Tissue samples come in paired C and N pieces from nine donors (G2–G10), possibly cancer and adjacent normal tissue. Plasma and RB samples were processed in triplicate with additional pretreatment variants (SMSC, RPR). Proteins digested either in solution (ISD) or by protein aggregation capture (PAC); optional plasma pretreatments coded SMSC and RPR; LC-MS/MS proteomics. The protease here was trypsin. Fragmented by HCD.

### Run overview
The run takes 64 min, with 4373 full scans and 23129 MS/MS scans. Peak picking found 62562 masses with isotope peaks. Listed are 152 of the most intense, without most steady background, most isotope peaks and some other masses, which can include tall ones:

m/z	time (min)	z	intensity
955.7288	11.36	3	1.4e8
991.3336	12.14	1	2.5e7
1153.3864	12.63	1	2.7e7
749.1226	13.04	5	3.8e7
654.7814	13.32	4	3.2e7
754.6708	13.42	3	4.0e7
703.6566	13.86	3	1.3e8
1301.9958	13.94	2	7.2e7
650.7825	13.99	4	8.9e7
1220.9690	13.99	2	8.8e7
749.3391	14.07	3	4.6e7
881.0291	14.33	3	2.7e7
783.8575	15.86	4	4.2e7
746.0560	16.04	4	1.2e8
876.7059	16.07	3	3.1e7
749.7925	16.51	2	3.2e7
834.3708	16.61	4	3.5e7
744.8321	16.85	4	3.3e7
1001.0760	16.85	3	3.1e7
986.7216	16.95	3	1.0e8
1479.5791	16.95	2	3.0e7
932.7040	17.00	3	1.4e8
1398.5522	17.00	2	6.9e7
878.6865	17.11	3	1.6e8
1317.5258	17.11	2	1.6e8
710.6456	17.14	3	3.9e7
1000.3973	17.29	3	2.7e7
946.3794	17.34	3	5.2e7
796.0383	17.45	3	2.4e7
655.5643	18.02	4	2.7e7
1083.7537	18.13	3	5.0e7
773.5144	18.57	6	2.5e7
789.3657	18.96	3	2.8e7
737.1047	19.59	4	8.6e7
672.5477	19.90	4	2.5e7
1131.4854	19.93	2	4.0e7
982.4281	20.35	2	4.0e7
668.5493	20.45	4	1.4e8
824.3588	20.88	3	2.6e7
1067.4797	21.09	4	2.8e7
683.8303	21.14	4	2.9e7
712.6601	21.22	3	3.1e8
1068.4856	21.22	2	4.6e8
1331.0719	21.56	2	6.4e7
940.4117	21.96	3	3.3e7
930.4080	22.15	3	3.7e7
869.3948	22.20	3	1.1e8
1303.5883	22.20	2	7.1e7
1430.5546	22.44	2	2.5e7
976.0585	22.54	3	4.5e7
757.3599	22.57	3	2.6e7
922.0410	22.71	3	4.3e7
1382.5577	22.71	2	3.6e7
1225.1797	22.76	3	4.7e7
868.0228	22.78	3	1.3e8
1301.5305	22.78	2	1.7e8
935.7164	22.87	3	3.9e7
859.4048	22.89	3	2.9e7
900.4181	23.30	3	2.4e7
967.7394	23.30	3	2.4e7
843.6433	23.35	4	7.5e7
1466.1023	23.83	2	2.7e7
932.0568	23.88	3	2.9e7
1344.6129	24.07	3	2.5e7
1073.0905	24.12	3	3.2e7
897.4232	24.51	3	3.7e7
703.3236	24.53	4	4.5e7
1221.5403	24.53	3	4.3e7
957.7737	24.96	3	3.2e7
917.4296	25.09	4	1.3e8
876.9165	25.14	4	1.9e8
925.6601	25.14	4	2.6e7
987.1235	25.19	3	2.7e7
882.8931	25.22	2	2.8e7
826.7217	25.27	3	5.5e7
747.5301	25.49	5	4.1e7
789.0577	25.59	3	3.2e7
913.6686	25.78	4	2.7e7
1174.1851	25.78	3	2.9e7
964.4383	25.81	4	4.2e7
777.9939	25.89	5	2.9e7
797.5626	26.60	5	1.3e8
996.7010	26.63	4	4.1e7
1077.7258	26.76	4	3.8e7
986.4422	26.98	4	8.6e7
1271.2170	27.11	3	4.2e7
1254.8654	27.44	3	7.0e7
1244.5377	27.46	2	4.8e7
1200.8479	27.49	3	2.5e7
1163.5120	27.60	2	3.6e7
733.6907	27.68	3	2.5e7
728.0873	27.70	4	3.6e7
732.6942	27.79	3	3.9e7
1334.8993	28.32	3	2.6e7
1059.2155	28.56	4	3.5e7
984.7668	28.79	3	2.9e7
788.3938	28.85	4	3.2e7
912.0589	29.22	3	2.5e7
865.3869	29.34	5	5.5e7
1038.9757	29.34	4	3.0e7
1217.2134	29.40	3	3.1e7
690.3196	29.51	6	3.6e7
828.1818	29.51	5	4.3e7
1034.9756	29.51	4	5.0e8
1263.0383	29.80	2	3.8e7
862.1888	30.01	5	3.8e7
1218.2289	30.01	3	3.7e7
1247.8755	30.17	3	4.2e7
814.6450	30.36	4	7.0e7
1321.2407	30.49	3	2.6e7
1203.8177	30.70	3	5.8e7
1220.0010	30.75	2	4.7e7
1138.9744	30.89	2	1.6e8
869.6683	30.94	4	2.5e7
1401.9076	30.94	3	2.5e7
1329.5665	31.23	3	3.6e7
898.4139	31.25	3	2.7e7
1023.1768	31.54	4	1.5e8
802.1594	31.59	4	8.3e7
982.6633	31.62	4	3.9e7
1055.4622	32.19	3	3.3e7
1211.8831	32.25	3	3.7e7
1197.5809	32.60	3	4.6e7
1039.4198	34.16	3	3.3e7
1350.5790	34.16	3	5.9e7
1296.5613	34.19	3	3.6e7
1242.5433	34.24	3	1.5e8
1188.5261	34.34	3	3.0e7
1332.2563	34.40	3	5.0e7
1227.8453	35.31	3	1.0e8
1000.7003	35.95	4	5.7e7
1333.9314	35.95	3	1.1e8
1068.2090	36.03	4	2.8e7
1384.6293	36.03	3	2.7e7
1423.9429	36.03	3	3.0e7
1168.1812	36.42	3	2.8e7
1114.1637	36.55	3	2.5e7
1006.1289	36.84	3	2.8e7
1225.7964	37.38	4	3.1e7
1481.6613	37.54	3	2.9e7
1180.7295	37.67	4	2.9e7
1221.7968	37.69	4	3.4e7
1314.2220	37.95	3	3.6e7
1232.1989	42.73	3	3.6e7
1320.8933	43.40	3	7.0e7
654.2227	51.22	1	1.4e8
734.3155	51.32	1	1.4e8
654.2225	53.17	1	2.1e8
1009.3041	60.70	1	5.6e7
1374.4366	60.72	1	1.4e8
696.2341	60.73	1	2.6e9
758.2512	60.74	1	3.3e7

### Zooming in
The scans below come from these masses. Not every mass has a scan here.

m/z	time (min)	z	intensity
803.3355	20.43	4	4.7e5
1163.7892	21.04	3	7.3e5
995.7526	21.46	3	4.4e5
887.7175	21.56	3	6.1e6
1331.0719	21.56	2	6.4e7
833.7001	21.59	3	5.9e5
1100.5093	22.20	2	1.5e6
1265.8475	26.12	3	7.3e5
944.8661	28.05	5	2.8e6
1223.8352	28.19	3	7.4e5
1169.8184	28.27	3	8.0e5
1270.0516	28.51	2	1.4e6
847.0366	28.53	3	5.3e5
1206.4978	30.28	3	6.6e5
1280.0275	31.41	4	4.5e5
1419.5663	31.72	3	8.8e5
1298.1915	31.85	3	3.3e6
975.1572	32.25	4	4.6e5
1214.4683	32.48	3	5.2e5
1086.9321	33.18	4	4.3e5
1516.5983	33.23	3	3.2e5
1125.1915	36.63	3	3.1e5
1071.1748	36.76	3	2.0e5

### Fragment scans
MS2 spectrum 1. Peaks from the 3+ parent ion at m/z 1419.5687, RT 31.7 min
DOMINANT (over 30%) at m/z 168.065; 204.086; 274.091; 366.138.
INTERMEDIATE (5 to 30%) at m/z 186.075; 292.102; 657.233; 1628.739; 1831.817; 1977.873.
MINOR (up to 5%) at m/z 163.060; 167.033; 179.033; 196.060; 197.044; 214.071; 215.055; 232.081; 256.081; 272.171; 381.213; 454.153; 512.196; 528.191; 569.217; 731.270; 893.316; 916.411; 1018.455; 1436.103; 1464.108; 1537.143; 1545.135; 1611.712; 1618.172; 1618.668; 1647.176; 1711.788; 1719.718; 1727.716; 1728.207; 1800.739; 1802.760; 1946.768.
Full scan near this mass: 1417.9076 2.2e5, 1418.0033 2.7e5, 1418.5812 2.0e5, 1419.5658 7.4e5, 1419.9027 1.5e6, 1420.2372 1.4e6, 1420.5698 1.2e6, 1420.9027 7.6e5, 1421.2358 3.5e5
Candidates, best first: unknown

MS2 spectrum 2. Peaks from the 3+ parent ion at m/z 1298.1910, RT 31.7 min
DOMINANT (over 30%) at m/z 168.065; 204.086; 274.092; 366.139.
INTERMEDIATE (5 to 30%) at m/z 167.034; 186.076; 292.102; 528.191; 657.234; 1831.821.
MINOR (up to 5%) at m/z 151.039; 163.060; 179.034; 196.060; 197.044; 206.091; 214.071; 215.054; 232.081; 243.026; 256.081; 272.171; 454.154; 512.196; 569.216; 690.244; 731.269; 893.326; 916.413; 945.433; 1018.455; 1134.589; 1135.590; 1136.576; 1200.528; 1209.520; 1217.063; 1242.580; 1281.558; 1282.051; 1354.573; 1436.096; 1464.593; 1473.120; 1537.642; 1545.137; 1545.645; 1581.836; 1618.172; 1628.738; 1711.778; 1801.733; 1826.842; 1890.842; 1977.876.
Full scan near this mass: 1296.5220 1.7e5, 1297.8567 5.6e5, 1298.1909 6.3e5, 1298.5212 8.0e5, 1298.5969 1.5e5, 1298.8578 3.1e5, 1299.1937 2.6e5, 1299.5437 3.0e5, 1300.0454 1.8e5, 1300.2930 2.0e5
Candidates, best first: none found

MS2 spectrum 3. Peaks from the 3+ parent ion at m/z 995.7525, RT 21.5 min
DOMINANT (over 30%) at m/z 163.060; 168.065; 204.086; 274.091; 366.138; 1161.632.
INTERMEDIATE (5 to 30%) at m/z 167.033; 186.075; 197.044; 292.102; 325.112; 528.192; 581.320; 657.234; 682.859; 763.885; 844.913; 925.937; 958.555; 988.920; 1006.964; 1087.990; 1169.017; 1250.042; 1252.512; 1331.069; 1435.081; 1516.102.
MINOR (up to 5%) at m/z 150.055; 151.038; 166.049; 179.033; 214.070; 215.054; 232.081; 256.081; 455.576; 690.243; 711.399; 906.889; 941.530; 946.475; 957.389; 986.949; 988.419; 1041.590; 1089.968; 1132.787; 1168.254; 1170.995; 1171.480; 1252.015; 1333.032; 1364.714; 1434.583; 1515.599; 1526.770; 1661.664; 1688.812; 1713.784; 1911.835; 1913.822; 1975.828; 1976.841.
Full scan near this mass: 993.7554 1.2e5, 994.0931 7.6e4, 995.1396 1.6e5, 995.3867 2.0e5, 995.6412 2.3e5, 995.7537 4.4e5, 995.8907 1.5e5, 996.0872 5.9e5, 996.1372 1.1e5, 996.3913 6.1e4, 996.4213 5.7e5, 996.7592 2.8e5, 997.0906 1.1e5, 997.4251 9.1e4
Candidates, best first: unidentified

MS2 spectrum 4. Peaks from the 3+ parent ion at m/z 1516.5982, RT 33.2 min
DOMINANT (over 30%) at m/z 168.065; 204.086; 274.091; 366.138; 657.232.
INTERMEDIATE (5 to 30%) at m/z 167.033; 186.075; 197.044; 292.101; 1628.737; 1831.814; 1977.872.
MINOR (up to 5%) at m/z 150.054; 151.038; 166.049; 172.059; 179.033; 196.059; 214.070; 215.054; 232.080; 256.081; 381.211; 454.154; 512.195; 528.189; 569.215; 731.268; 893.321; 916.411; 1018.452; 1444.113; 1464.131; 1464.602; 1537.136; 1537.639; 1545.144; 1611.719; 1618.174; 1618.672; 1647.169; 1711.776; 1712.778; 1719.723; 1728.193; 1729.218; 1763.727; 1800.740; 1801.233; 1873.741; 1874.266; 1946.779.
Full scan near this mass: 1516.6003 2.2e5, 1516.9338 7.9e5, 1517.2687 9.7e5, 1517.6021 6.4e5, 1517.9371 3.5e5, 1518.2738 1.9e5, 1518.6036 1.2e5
Candidates, best first: no peptide assigned

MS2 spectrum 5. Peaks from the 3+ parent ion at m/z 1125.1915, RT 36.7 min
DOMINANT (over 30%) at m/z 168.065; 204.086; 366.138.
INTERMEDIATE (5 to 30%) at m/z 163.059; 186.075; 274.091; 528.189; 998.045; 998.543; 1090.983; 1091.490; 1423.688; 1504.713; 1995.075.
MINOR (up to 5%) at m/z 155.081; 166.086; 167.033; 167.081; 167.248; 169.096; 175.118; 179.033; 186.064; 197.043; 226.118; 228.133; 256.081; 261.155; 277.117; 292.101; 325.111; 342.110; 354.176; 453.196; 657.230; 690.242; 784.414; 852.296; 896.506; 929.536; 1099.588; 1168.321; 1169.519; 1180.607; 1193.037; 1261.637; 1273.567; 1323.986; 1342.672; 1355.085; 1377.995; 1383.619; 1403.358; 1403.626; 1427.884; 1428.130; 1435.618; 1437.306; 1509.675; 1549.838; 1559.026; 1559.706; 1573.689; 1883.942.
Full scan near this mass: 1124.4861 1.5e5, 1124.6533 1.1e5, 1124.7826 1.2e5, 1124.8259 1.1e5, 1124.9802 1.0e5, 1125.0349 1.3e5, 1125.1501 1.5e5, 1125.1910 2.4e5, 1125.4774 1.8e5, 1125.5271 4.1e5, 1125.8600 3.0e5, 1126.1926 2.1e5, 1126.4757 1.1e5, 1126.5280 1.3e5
Candidates, best first:
1) INNTHALVSLLQNLNK with an N-glycan of about 1582 Da, composition not settled (confidence 90%)
Fragment ions: 261.155 y2; 929.536 y8; 228.133 b2; 168.065 oxonium HexNAc-2H2O; 186.075 oxonium HexNAc-H2O; 204.086 oxonium HexNAc; 366.138 oxonium HexHexNAc; 528.189 oxonium Hex2HexNAc; 896.506 Y0^2+; 998.045 Y1^2+; 1099.588 Y2^2+; 1180.607 Y3^2+; 1261.637 Y4^2+; 1342.672 Y5^2+; 1995.075 Y1; 998.543 Y1^2+ M+1

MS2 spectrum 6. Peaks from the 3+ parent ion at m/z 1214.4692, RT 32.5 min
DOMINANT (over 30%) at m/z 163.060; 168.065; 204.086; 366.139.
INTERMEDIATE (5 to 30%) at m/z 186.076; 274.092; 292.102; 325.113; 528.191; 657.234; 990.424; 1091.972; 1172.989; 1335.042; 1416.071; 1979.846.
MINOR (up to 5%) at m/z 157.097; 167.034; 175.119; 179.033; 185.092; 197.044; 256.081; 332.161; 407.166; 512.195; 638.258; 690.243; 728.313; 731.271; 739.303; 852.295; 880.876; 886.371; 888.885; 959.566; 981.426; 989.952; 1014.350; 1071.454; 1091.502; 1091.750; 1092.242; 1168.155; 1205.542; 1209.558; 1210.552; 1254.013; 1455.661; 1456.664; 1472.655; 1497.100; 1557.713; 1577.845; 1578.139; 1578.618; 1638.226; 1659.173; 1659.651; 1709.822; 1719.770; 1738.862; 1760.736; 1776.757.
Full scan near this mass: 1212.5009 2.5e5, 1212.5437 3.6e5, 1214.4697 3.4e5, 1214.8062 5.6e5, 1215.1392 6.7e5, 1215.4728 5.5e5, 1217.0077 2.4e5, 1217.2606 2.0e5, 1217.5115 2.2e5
Candidates, best first:
1) SPFTGTWNFTSC[+57.0215]SER plus an N-glycan near 1865 Da; its composition is open (confidence 90%)
Fragment ions: 175.119 y1; 638.258 y5; 739.303 y6; 886.371 y7; 185.092 b2; 332.161 b3; 157.097 a2; 168.065 oxonium HexNAc-2H2O; 186.076 oxonium HexNAc-H2O; 204.086 oxonium HexNAc; 366.139 oxonium HexHexNAc; 528.191 oxonium Hex2HexNAc; 728.313 Y2^3+; 888.885 Y0^2+; 990.424 Y1^2+; 1091.972 Y2^2+; 1172.989 Y3^2+; 1254.013 Y4^2+; 1335.042 Y5^2+; 1776.757 Y0; 1979.846 Y1

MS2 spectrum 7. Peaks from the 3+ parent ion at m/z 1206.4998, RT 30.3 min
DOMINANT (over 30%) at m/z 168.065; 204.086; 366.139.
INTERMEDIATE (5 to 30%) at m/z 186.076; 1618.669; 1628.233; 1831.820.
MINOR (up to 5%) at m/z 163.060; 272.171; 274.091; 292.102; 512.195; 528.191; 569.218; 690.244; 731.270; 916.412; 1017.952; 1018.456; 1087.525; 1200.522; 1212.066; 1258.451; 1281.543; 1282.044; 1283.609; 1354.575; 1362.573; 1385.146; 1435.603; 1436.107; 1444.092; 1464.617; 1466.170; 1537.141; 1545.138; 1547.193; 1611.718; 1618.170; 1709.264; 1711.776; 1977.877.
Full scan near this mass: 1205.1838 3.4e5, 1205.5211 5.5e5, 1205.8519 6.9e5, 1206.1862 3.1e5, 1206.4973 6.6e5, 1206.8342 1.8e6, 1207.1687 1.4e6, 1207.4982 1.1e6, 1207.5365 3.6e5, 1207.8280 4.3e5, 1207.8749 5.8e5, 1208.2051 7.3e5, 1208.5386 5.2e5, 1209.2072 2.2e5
Candidates, best first: unknown

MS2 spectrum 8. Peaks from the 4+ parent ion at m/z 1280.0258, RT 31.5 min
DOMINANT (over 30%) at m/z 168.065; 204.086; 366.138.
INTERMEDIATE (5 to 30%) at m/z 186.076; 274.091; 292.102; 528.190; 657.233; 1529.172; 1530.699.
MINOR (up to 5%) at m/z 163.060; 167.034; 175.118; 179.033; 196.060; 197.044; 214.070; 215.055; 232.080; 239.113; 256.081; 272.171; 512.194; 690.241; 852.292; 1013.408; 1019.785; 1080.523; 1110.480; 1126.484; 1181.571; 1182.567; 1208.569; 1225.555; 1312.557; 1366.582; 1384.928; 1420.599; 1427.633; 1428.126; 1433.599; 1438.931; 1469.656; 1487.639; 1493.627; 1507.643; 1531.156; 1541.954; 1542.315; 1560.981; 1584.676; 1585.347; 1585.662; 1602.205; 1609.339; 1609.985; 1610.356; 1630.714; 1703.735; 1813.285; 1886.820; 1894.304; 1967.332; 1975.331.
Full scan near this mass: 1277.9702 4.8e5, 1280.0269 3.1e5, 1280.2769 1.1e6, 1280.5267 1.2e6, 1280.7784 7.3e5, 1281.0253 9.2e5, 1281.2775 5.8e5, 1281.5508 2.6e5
Candidates, best first:
1) THSAYSHNDIVYVDC[+57.0215]NPGFIMN[+2262.8143]GSR (confidence 90%)
Fragment ions: 175.118 y1; 239.113 b2; 1013.408 b9; 1126.484 b10; 1225.555 b11; 168.065 oxonium HexNAc-2H2O; 186.076 oxonium HexNAc-H2O; 204.086 oxonium HexNAc; 274.091 oxonium NeuAc-H2O; 292.102 oxonium NeuAc; 366.138 oxonium HexHexNAc; 512.194 oxonium HexHexNAcFuc; 528.190 oxonium Hex2HexNAc; 657.233 oxonium HexHexNAcNeuAc; 1019.785 Y1^3+; 1427.633 Y0^2+; 1529.172 Y1^2+; 1602.205 Y1+Fuc^2+; 1630.714 Y2^2+; 1703.735 Y2+Fuc^2+; 1428.126 Y0^2+ M+1

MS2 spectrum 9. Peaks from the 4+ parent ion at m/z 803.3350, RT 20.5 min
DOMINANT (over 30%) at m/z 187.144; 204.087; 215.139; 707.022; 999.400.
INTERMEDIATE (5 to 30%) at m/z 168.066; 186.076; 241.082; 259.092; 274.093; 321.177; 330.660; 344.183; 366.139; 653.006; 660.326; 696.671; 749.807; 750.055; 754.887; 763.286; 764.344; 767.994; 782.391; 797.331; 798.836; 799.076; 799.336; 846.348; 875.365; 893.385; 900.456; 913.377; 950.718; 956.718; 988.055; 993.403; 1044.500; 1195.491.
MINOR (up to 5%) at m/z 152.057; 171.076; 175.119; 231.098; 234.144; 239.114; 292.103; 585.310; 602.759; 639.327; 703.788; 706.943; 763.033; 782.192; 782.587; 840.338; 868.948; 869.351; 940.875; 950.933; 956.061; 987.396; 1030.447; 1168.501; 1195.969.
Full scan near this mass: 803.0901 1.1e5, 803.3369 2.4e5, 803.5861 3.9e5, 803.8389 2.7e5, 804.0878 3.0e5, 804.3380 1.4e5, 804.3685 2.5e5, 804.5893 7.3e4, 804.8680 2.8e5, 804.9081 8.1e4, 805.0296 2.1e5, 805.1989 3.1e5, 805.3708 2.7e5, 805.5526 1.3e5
Candidates, best first:
1) TIEENSFGSQTHEAASN[+0.9840]SDSSHEGQEESSK (confidence 80%)
Fragment ions: 234.144 y2; 321.177 y3; 764.344 y7; 893.385 y8; 1030.447 y9; 602.759 y11^2+; 703.788 y13^2+; 840.338 y16^2+; 1195.491 y23^2+; 797.331 y23^3+; 846.348 y24^3+; 875.365 y25^3+; 913.377 y26^3+; 999.400 y28^3+; 749.807 y28^4+; 215.139 b2; 344.183 b3; 187.144 a2; 798.836 precursor-18^4+; 799.076 precursor-17^4+; 231.098 internal-EE-28; 239.114 internal-TH; 241.082 internal-EE-18; 259.092 internal-EE; 750.055 y28^4+ M+1

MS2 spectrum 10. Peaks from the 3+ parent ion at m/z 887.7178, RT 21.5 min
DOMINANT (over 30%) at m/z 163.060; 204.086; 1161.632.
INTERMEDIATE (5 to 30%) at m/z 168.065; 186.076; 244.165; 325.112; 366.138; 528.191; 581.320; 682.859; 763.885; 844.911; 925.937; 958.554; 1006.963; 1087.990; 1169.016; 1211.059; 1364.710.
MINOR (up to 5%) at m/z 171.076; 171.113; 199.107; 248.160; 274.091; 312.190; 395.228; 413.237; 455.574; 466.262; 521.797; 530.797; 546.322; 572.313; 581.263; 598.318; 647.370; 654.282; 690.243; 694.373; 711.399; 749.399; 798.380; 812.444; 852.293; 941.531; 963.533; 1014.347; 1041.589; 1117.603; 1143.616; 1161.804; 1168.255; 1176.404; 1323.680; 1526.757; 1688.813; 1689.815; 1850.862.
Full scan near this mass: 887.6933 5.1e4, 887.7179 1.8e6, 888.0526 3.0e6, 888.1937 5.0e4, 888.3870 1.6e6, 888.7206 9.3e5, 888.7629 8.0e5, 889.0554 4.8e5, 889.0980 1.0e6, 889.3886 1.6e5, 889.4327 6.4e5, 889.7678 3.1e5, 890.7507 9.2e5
Candidates, best first:
1) TPLTAN[+1702.5813]ITK (confidence 90%)
Fragment ions: 248.160 y2; 546.322 y5; 647.370 y6; 199.107 b2; 312.190 b3; 413.237 b4; 598.318 b6; 711.399 b7; 812.444 b8; 395.228 b4-18; 466.262 b5-18; 694.373 b7-17; 171.113 a2; 168.065 oxonium HexNAc-2H2O; 186.076 oxonium HexNAc-H2O; 204.086 oxonium HexNAc; 366.138 oxonium HexHexNAc; 455.574 Y2^3+; 528.191 oxonium Hex2HexNAc; 581.320 Y1^2+; 682.859 Y2^2+; 763.885 Y3^2+; 844.911 Y4^2+; 925.937 Y5^2+; 958.554 Y0; 1161.632 Y1; 1364.710 Y2; 1526.757 Y3; 1688.813 Y4; 1850.862 Y5; 1689.815 Y4 M+1

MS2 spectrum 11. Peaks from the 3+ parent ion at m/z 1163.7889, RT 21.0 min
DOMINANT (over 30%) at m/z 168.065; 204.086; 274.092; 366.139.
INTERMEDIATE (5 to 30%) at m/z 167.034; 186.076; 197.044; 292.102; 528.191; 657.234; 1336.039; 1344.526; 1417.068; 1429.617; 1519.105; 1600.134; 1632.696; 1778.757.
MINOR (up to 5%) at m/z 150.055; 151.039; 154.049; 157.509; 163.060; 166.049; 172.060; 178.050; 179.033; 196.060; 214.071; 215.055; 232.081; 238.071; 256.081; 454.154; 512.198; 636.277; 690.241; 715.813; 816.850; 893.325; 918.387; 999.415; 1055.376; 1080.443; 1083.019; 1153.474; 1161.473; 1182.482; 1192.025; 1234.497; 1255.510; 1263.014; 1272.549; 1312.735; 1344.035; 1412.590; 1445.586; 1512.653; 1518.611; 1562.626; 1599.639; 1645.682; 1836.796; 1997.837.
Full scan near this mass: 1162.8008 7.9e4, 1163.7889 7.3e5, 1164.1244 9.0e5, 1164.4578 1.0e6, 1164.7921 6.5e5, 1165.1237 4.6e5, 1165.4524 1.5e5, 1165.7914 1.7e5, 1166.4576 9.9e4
Candidates, best first: no reliable match

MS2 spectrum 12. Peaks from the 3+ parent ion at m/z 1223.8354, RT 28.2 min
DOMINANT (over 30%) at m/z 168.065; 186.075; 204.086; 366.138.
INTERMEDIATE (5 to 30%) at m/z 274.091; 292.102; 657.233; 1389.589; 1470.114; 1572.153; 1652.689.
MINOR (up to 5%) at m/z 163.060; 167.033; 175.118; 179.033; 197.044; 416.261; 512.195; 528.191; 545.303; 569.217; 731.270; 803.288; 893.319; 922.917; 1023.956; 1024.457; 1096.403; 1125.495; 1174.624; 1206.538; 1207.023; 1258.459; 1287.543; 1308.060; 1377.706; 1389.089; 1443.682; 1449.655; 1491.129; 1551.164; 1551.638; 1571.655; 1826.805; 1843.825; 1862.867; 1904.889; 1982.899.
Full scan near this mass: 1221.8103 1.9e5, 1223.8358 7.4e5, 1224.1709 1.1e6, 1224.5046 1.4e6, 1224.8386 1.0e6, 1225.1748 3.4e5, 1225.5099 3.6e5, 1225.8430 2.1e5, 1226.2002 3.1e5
Candidates, best first:
1) GTFTDC[+57.0215]ALANM[+15.9949]TEQIR plus an N-glycan near 1826 Da; its composition is open (confidence 90%)
Fragment ions: 175.118 y1; 416.261 y3; 545.303 y4; 1652.689 b15-17; 168.065 oxonium HexNAc-2H2O; 186.075 oxonium HexNAc-H2O; 204.086 oxonium HexNAc; 366.138 oxonium HexHexNAc; 528.191 oxonium Hex2HexNAc; 1023.956 Y1^2+; 1125.495 Y2^2+; 1206.538 Y3^2+; 1287.543 Y4^2+; 1843.825 Y0; 1024.457 Y1^2+ M+1

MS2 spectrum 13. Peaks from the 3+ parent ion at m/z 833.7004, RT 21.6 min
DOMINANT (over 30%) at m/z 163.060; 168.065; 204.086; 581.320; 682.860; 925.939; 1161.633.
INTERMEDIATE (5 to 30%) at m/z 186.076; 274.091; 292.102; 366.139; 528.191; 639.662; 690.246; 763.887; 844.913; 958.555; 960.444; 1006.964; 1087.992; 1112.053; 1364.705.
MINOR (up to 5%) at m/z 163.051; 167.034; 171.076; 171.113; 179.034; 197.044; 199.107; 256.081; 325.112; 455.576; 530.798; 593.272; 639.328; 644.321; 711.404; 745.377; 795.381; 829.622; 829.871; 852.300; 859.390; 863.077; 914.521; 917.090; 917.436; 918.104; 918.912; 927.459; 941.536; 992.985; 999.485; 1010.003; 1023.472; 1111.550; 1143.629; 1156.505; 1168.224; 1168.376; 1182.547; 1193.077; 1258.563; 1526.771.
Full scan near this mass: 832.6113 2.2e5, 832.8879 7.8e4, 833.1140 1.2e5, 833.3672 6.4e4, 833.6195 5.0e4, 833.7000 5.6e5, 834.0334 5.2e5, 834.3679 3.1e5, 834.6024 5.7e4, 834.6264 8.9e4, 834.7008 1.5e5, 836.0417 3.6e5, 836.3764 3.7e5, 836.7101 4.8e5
Candidates, best first:
1) TPLTANITK with an N-glycan of about 1541 Da, composition not settled (confidence 90%)
Fragment ions: 199.107 b2; 711.404 b7; 171.113 a2; 168.065 oxonium HexNAc-2H2O; 186.076 oxonium HexNAc-H2O; 204.086 oxonium HexNAc; 366.139 oxonium HexHexNAc; 455.576 Y2^3+; 528.191 oxonium Hex2HexNAc; 581.320 Y1^2+; 682.860 Y2^2+; 763.887 Y3^2+; 844.913 Y4^2+; 925.939 Y5^2+; 958.555 Y0; 1161.633 Y1; 1364.705 Y2; 1526.771 Y3

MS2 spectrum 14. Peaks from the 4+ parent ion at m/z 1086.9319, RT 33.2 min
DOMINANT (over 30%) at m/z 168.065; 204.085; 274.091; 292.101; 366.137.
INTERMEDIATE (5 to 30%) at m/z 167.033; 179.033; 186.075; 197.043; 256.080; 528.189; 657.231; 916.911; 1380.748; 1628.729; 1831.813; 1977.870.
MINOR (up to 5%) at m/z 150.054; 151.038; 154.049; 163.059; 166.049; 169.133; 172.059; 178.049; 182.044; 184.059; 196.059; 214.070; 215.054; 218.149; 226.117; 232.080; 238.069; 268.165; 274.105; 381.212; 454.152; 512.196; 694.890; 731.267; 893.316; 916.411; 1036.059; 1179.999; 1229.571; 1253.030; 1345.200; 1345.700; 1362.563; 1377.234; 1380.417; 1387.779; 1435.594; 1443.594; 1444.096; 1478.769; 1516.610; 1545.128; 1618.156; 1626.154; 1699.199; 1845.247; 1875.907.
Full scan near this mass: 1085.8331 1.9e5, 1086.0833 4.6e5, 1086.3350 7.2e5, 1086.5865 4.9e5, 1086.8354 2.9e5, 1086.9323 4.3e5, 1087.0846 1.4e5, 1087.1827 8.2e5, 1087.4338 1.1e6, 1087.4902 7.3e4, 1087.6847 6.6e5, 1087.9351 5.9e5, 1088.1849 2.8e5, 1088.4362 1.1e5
Candidates, best first: unknown

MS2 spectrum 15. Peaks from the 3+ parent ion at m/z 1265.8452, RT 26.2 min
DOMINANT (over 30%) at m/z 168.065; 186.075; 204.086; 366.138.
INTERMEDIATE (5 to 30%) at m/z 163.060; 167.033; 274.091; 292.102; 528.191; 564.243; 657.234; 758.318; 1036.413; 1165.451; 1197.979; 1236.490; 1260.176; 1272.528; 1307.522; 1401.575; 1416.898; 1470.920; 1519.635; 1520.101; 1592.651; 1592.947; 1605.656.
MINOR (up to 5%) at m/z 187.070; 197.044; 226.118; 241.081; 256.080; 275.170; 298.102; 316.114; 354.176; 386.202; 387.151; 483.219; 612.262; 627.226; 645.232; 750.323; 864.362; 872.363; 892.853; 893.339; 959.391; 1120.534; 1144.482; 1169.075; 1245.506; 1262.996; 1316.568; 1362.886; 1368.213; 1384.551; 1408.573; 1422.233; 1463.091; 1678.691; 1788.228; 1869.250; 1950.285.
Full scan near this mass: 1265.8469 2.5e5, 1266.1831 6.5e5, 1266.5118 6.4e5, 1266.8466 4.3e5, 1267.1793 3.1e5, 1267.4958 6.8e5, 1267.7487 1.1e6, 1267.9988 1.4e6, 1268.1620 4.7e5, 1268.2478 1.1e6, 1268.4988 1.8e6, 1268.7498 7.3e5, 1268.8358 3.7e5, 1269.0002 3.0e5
Candidates, best first:
1) EEGEEAINSGQQEPQQEESC[+57.0215]QTAAEGDNWC[+57.0215]EQK (confidence 99%)
Fragment ions: 275.170 y2; 564.243 y4; 750.323 y5; 864.362 y6; 1036.413 y8; 1165.451 y9; 1236.490 y10; 1307.522 y11; 1408.573 y12; 1197.979 y20^2+; 316.114 b3; 645.232 b6; 758.318 b7; 872.363 b8; 959.391 b9; 1144.482 b11; 1272.528 b12; 1401.575 b13; 386.202 y3-18; 241.081 b2-18; 298.102 b3-18; 627.226 b6-18; 1384.551 b13-17; 1260.176 precursor-17^3+; 354.176 internal-PQQ; 387.151 internal-QEE; 483.219 internal-QQEP; 612.262 internal-PQQEE

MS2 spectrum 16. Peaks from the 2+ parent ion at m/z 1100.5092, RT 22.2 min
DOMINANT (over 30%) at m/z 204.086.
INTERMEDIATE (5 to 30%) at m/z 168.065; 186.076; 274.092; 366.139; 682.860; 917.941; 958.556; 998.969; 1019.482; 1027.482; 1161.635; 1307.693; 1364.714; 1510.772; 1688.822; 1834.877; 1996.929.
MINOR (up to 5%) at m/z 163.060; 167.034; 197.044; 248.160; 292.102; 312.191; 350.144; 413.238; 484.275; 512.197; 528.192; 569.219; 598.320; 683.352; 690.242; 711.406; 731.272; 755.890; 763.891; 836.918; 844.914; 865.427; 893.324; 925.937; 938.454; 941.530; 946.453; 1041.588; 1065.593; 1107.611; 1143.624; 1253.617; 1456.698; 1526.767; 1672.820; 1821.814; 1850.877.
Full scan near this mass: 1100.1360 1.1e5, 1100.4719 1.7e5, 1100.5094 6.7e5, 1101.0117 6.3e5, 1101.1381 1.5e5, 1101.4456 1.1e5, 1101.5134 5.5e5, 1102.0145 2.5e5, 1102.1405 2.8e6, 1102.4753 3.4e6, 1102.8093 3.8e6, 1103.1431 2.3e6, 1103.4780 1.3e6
Candidates, best first:
1) TPLTANITK with an N-glycan of about 1241 Da, composition not settled (confidence 90%)
Fragment ions: 248.160 y2; 312.191 b3; 413.238 b4; 484.275 b5; 598.320 b6; 711.406 b7; 168.065 oxonium HexNAc-2H2O; 186.076 oxonium HexNAc-H2O; 204.086 oxonium HexNAc; 366.139 oxonium HexHexNAc; 512.197 oxonium HexHexNAcFuc; 528.192 oxonium Hex2HexNAc; 682.860 Y2^2+; 755.890 Y2+Fuc^2+; 763.891 Y3^2+; 844.914 Y4^2+; 925.937 Y5^2+; 958.556 Y0; 1161.635 Y1; 1307.693 Y1+Fuc; 1364.714 Y2; 1510.772 Y2+Fuc; 1526.767 Y3; 1688.822 Y4; 1850.877 Y5

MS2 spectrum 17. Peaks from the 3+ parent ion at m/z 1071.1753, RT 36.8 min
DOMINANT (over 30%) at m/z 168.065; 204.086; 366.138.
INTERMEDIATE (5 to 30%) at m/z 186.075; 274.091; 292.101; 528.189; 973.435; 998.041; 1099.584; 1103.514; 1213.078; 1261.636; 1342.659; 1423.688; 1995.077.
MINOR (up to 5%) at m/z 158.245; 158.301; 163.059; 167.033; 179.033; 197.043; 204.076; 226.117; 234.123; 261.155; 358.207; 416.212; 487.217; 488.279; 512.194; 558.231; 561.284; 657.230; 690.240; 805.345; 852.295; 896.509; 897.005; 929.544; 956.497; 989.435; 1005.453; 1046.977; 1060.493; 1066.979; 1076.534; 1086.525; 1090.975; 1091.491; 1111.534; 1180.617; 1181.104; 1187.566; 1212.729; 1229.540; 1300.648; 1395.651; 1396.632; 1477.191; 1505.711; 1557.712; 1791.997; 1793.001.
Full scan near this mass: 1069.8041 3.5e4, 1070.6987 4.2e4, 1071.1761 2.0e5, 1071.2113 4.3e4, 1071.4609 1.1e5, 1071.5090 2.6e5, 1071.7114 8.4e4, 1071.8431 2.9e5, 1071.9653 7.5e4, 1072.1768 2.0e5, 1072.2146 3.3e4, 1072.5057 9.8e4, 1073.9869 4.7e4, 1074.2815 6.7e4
Candidates, best first:
1) INNTHALVSLLQNLNK plus an N-glycan near 1420 Da; its composition is open (confidence 90%)
Fragment ions: 261.155 y2; 488.279 y4; 929.544 y8; 1212.729 y11; 168.065 oxonium HexNAc-2H2O; 186.075 oxonium HexNAc-H2O; 204.086 oxonium HexNAc; 366.138 oxonium HexHexNAc; 528.189 oxonium Hex2HexNAc; 896.509 Y0^2+; 998.041 Y1^2+; 1099.584 Y2^2+; 1180.617 Y3^2+; 1261.636 Y4^2+; 1342.659 Y5^2+; 1791.997 Y0; 1995.077 Y1; 897.005 Y0^2+ M+1; 1793.001 Y0 M+1

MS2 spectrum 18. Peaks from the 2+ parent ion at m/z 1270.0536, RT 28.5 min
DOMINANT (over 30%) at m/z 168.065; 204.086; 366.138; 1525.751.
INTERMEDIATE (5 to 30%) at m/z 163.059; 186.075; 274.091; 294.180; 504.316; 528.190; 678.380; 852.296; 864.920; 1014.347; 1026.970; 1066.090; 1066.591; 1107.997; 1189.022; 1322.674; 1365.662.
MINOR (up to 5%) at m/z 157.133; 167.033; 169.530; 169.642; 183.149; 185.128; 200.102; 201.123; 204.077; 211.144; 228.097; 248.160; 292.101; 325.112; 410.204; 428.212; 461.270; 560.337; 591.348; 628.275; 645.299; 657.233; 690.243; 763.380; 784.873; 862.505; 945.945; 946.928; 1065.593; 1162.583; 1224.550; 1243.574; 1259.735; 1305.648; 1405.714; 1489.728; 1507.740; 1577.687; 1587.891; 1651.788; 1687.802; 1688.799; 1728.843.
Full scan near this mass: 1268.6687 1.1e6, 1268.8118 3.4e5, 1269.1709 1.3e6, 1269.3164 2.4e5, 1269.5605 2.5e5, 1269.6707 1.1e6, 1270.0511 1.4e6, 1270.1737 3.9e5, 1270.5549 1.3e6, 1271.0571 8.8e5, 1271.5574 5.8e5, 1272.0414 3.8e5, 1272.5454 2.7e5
Candidates, best first:
1) ALSC[+57.0215]NVSSPIFK plus an N-glycan near 1216 Da; its composition is open (confidence 90%)
Fragment ions: 294.180 y2; 504.316 y4; 591.348 y5; 678.380 y6; 185.128 b2; 645.299 b6; 628.275 b6-17; 157.133 a2; 168.065 oxonium HexNAc-2H2O; 186.075 oxonium HexNAc-H2O; 204.086 oxonium HexNAc; 366.138 oxonium HexHexNAc; 528.190 oxonium Hex2HexNAc; 763.380 Y1^2+; 864.920 Y2^2+; 945.945 Y3^2+; 1026.970 Y4^2+; 1107.997 Y5^2+; 1322.674 Y0; 1525.751 Y1; 1728.843 Y2; 183.149 internal-PI-28; 201.123 internal-LS; 211.144 internal-PI

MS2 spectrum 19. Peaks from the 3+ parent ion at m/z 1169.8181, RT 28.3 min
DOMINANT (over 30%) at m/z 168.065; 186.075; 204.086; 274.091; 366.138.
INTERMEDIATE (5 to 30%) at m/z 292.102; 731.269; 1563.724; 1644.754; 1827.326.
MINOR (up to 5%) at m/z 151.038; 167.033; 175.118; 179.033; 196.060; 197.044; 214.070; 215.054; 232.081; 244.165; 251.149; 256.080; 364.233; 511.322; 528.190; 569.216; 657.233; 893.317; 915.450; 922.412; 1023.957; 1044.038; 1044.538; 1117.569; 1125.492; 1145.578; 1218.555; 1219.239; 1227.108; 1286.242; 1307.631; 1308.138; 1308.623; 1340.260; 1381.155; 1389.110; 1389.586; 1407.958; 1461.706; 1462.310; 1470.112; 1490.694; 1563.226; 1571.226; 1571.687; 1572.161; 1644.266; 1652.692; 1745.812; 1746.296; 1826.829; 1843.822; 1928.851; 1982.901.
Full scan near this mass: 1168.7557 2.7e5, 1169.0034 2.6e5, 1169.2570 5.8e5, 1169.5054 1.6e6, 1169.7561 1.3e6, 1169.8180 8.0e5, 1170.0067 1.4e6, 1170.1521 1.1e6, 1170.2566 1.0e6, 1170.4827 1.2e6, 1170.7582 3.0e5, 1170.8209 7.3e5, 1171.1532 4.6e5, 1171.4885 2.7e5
Candidates, best first: unidentified

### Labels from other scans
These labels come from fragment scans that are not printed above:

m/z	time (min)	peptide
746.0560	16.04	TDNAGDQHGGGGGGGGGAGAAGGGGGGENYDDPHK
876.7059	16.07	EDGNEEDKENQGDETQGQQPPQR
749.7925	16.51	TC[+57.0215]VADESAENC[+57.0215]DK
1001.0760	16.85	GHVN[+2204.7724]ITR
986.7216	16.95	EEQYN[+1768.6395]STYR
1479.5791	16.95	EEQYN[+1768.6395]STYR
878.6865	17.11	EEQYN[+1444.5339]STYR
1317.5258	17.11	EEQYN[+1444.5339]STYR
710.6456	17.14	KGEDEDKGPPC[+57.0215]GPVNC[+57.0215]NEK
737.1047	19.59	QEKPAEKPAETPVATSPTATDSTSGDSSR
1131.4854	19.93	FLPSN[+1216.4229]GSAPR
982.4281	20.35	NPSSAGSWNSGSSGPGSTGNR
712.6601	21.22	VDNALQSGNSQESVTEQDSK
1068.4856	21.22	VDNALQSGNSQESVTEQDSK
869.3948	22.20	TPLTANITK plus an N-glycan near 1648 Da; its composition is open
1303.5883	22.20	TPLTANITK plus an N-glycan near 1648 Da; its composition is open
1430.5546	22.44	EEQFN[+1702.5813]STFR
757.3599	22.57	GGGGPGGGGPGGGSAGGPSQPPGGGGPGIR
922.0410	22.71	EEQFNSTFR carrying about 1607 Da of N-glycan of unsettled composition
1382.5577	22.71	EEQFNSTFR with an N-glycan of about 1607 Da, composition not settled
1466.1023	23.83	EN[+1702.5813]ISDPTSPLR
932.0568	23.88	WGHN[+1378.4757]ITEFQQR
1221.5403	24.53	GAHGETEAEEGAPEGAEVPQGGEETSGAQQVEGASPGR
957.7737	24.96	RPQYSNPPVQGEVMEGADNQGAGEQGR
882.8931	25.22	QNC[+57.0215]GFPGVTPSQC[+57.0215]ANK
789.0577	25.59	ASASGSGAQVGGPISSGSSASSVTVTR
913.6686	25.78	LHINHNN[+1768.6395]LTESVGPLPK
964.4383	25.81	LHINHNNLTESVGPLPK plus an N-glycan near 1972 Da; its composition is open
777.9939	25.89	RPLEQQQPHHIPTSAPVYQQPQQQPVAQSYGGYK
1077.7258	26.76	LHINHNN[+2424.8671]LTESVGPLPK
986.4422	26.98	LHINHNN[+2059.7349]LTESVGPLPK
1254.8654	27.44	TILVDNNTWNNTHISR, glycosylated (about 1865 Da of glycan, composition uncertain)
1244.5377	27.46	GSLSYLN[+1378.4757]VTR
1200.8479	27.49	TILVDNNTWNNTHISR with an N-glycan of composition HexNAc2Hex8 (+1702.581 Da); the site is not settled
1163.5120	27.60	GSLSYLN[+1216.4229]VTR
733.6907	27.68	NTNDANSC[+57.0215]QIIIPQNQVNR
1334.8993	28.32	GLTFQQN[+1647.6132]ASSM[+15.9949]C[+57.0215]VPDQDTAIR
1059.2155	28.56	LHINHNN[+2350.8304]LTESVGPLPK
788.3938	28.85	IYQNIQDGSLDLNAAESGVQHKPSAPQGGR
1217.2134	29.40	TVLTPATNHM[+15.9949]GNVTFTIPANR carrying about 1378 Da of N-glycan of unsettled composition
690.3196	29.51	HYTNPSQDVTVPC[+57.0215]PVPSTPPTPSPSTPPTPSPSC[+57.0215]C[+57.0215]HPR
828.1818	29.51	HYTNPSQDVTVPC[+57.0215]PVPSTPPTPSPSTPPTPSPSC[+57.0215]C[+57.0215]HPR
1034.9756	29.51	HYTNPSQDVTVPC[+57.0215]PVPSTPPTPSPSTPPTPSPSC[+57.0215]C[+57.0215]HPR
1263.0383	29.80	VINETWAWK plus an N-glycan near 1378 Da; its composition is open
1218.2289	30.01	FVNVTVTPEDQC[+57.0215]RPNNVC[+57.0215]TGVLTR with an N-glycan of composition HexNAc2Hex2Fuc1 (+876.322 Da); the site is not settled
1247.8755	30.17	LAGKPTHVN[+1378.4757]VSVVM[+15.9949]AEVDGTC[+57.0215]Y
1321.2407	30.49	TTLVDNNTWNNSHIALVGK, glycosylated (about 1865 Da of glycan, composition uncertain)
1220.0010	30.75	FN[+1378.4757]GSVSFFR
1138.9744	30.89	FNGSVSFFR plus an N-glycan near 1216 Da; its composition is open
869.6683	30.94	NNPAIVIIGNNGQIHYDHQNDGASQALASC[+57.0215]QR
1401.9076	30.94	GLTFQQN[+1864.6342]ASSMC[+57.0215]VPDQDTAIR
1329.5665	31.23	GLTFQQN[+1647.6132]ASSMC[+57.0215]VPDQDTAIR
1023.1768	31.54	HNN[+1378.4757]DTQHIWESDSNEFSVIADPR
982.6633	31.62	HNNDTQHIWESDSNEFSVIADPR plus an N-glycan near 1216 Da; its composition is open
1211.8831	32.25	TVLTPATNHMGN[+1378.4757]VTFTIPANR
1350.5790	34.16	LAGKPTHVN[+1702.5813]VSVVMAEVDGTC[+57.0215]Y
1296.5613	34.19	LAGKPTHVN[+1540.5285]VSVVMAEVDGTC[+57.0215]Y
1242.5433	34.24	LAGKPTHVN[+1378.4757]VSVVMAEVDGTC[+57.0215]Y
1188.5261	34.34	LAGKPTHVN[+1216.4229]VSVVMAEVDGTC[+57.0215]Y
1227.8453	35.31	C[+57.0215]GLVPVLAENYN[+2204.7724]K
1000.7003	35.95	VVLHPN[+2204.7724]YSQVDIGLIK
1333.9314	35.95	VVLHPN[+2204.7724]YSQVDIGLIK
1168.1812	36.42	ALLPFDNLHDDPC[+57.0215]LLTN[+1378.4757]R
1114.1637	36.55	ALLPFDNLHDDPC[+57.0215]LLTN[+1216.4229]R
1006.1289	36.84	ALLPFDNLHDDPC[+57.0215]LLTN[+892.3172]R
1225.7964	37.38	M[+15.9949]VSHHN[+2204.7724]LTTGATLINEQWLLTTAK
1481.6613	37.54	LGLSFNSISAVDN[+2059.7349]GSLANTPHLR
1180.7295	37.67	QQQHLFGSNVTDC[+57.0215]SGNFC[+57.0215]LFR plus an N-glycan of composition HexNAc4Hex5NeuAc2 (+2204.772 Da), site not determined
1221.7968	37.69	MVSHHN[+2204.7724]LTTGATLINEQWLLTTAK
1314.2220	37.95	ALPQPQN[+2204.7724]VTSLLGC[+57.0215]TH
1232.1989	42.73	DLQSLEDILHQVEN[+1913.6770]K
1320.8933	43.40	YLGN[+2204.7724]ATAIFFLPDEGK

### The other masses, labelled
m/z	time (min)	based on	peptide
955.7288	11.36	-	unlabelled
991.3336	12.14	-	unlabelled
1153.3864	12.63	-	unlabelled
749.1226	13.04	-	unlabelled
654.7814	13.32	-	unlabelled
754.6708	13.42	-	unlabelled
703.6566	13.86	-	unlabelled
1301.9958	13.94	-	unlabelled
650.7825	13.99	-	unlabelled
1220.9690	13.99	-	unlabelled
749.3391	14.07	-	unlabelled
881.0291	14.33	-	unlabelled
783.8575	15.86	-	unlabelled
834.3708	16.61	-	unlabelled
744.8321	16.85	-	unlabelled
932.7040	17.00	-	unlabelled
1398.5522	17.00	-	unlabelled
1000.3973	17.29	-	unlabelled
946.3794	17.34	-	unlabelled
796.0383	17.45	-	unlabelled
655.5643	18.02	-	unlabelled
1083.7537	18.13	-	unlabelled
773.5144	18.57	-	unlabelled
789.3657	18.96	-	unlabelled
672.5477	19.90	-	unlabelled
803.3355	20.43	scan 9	TIEENSFGSQTHEAASN[+0.9840]SDSSHEGQEESSK (uncertain)
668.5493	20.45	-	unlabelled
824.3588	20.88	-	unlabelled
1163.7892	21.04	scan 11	unlabelled
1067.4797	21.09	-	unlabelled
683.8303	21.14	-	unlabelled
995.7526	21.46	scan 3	unlabelled
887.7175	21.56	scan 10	TPLTAN[+1702.5813]ITK
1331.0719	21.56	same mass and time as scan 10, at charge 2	TPLTAN[+1702.5813]ITK
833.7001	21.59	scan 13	TPLTANITK, glycosylated (about 1541 Da of glycan, composition uncertain)
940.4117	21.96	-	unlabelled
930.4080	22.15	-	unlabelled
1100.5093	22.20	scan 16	TPLTANITK plus an N-glycan near 1241 Da; its composition is open
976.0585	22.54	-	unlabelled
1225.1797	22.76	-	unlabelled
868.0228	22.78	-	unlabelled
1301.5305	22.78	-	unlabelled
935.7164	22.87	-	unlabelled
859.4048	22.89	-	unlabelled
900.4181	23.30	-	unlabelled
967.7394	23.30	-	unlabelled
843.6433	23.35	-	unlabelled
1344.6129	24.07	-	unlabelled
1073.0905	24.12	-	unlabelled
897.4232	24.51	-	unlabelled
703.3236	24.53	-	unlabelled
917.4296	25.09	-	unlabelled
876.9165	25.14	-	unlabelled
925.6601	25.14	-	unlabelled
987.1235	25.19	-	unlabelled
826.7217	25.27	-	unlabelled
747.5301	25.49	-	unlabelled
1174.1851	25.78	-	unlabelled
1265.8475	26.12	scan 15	EEGEEAINSGQQEPQQEESC[+57.0215]QTAAEGDNWC[+57.0215]EQK
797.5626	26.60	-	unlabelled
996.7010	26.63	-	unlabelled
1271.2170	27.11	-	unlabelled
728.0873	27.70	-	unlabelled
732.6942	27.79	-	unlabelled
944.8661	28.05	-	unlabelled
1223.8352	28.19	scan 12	GTFTDC[+57.0215]ALANM[+15.9949]TEQIR carrying about 1826 Da of N-glycan of unsettled composition
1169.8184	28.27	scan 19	unlabelled
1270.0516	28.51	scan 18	ALSC[+57.0215]NVSSPIFK plus an N-glycan near 1216 Da; its composition is open
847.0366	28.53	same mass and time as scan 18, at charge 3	ALSC[+57.0215]NVSSPIFK plus an N-glycan near 1216 Da; its composition is open
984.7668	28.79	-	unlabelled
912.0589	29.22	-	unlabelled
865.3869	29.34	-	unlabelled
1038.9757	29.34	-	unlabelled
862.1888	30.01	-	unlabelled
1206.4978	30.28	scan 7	unlabelled
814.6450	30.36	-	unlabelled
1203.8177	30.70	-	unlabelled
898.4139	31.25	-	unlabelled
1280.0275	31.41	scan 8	THSAYSHNDIVYVDC[+57.0215]NPGFIMN[+2262.8143]GSR
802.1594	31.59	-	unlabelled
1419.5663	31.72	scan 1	unlabelled
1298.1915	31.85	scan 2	unlabelled
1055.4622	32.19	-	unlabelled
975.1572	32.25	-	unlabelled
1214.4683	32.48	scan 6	SPFTGTWNFTSC[+57.0215]SER plus an N-glycan near 1865 Da; its composition is open
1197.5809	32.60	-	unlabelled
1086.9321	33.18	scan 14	unlabelled
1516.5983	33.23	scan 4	unlabelled
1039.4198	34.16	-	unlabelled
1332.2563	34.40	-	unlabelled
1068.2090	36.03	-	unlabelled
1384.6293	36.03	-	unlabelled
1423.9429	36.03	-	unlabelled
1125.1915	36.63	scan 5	INNTHALVSLLQNLNK with an N-glycan of about 1582 Da, composition not settled
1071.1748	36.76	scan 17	INNTHALVSLLQNLNK carrying about 1420 Da of N-glycan of unsettled composition
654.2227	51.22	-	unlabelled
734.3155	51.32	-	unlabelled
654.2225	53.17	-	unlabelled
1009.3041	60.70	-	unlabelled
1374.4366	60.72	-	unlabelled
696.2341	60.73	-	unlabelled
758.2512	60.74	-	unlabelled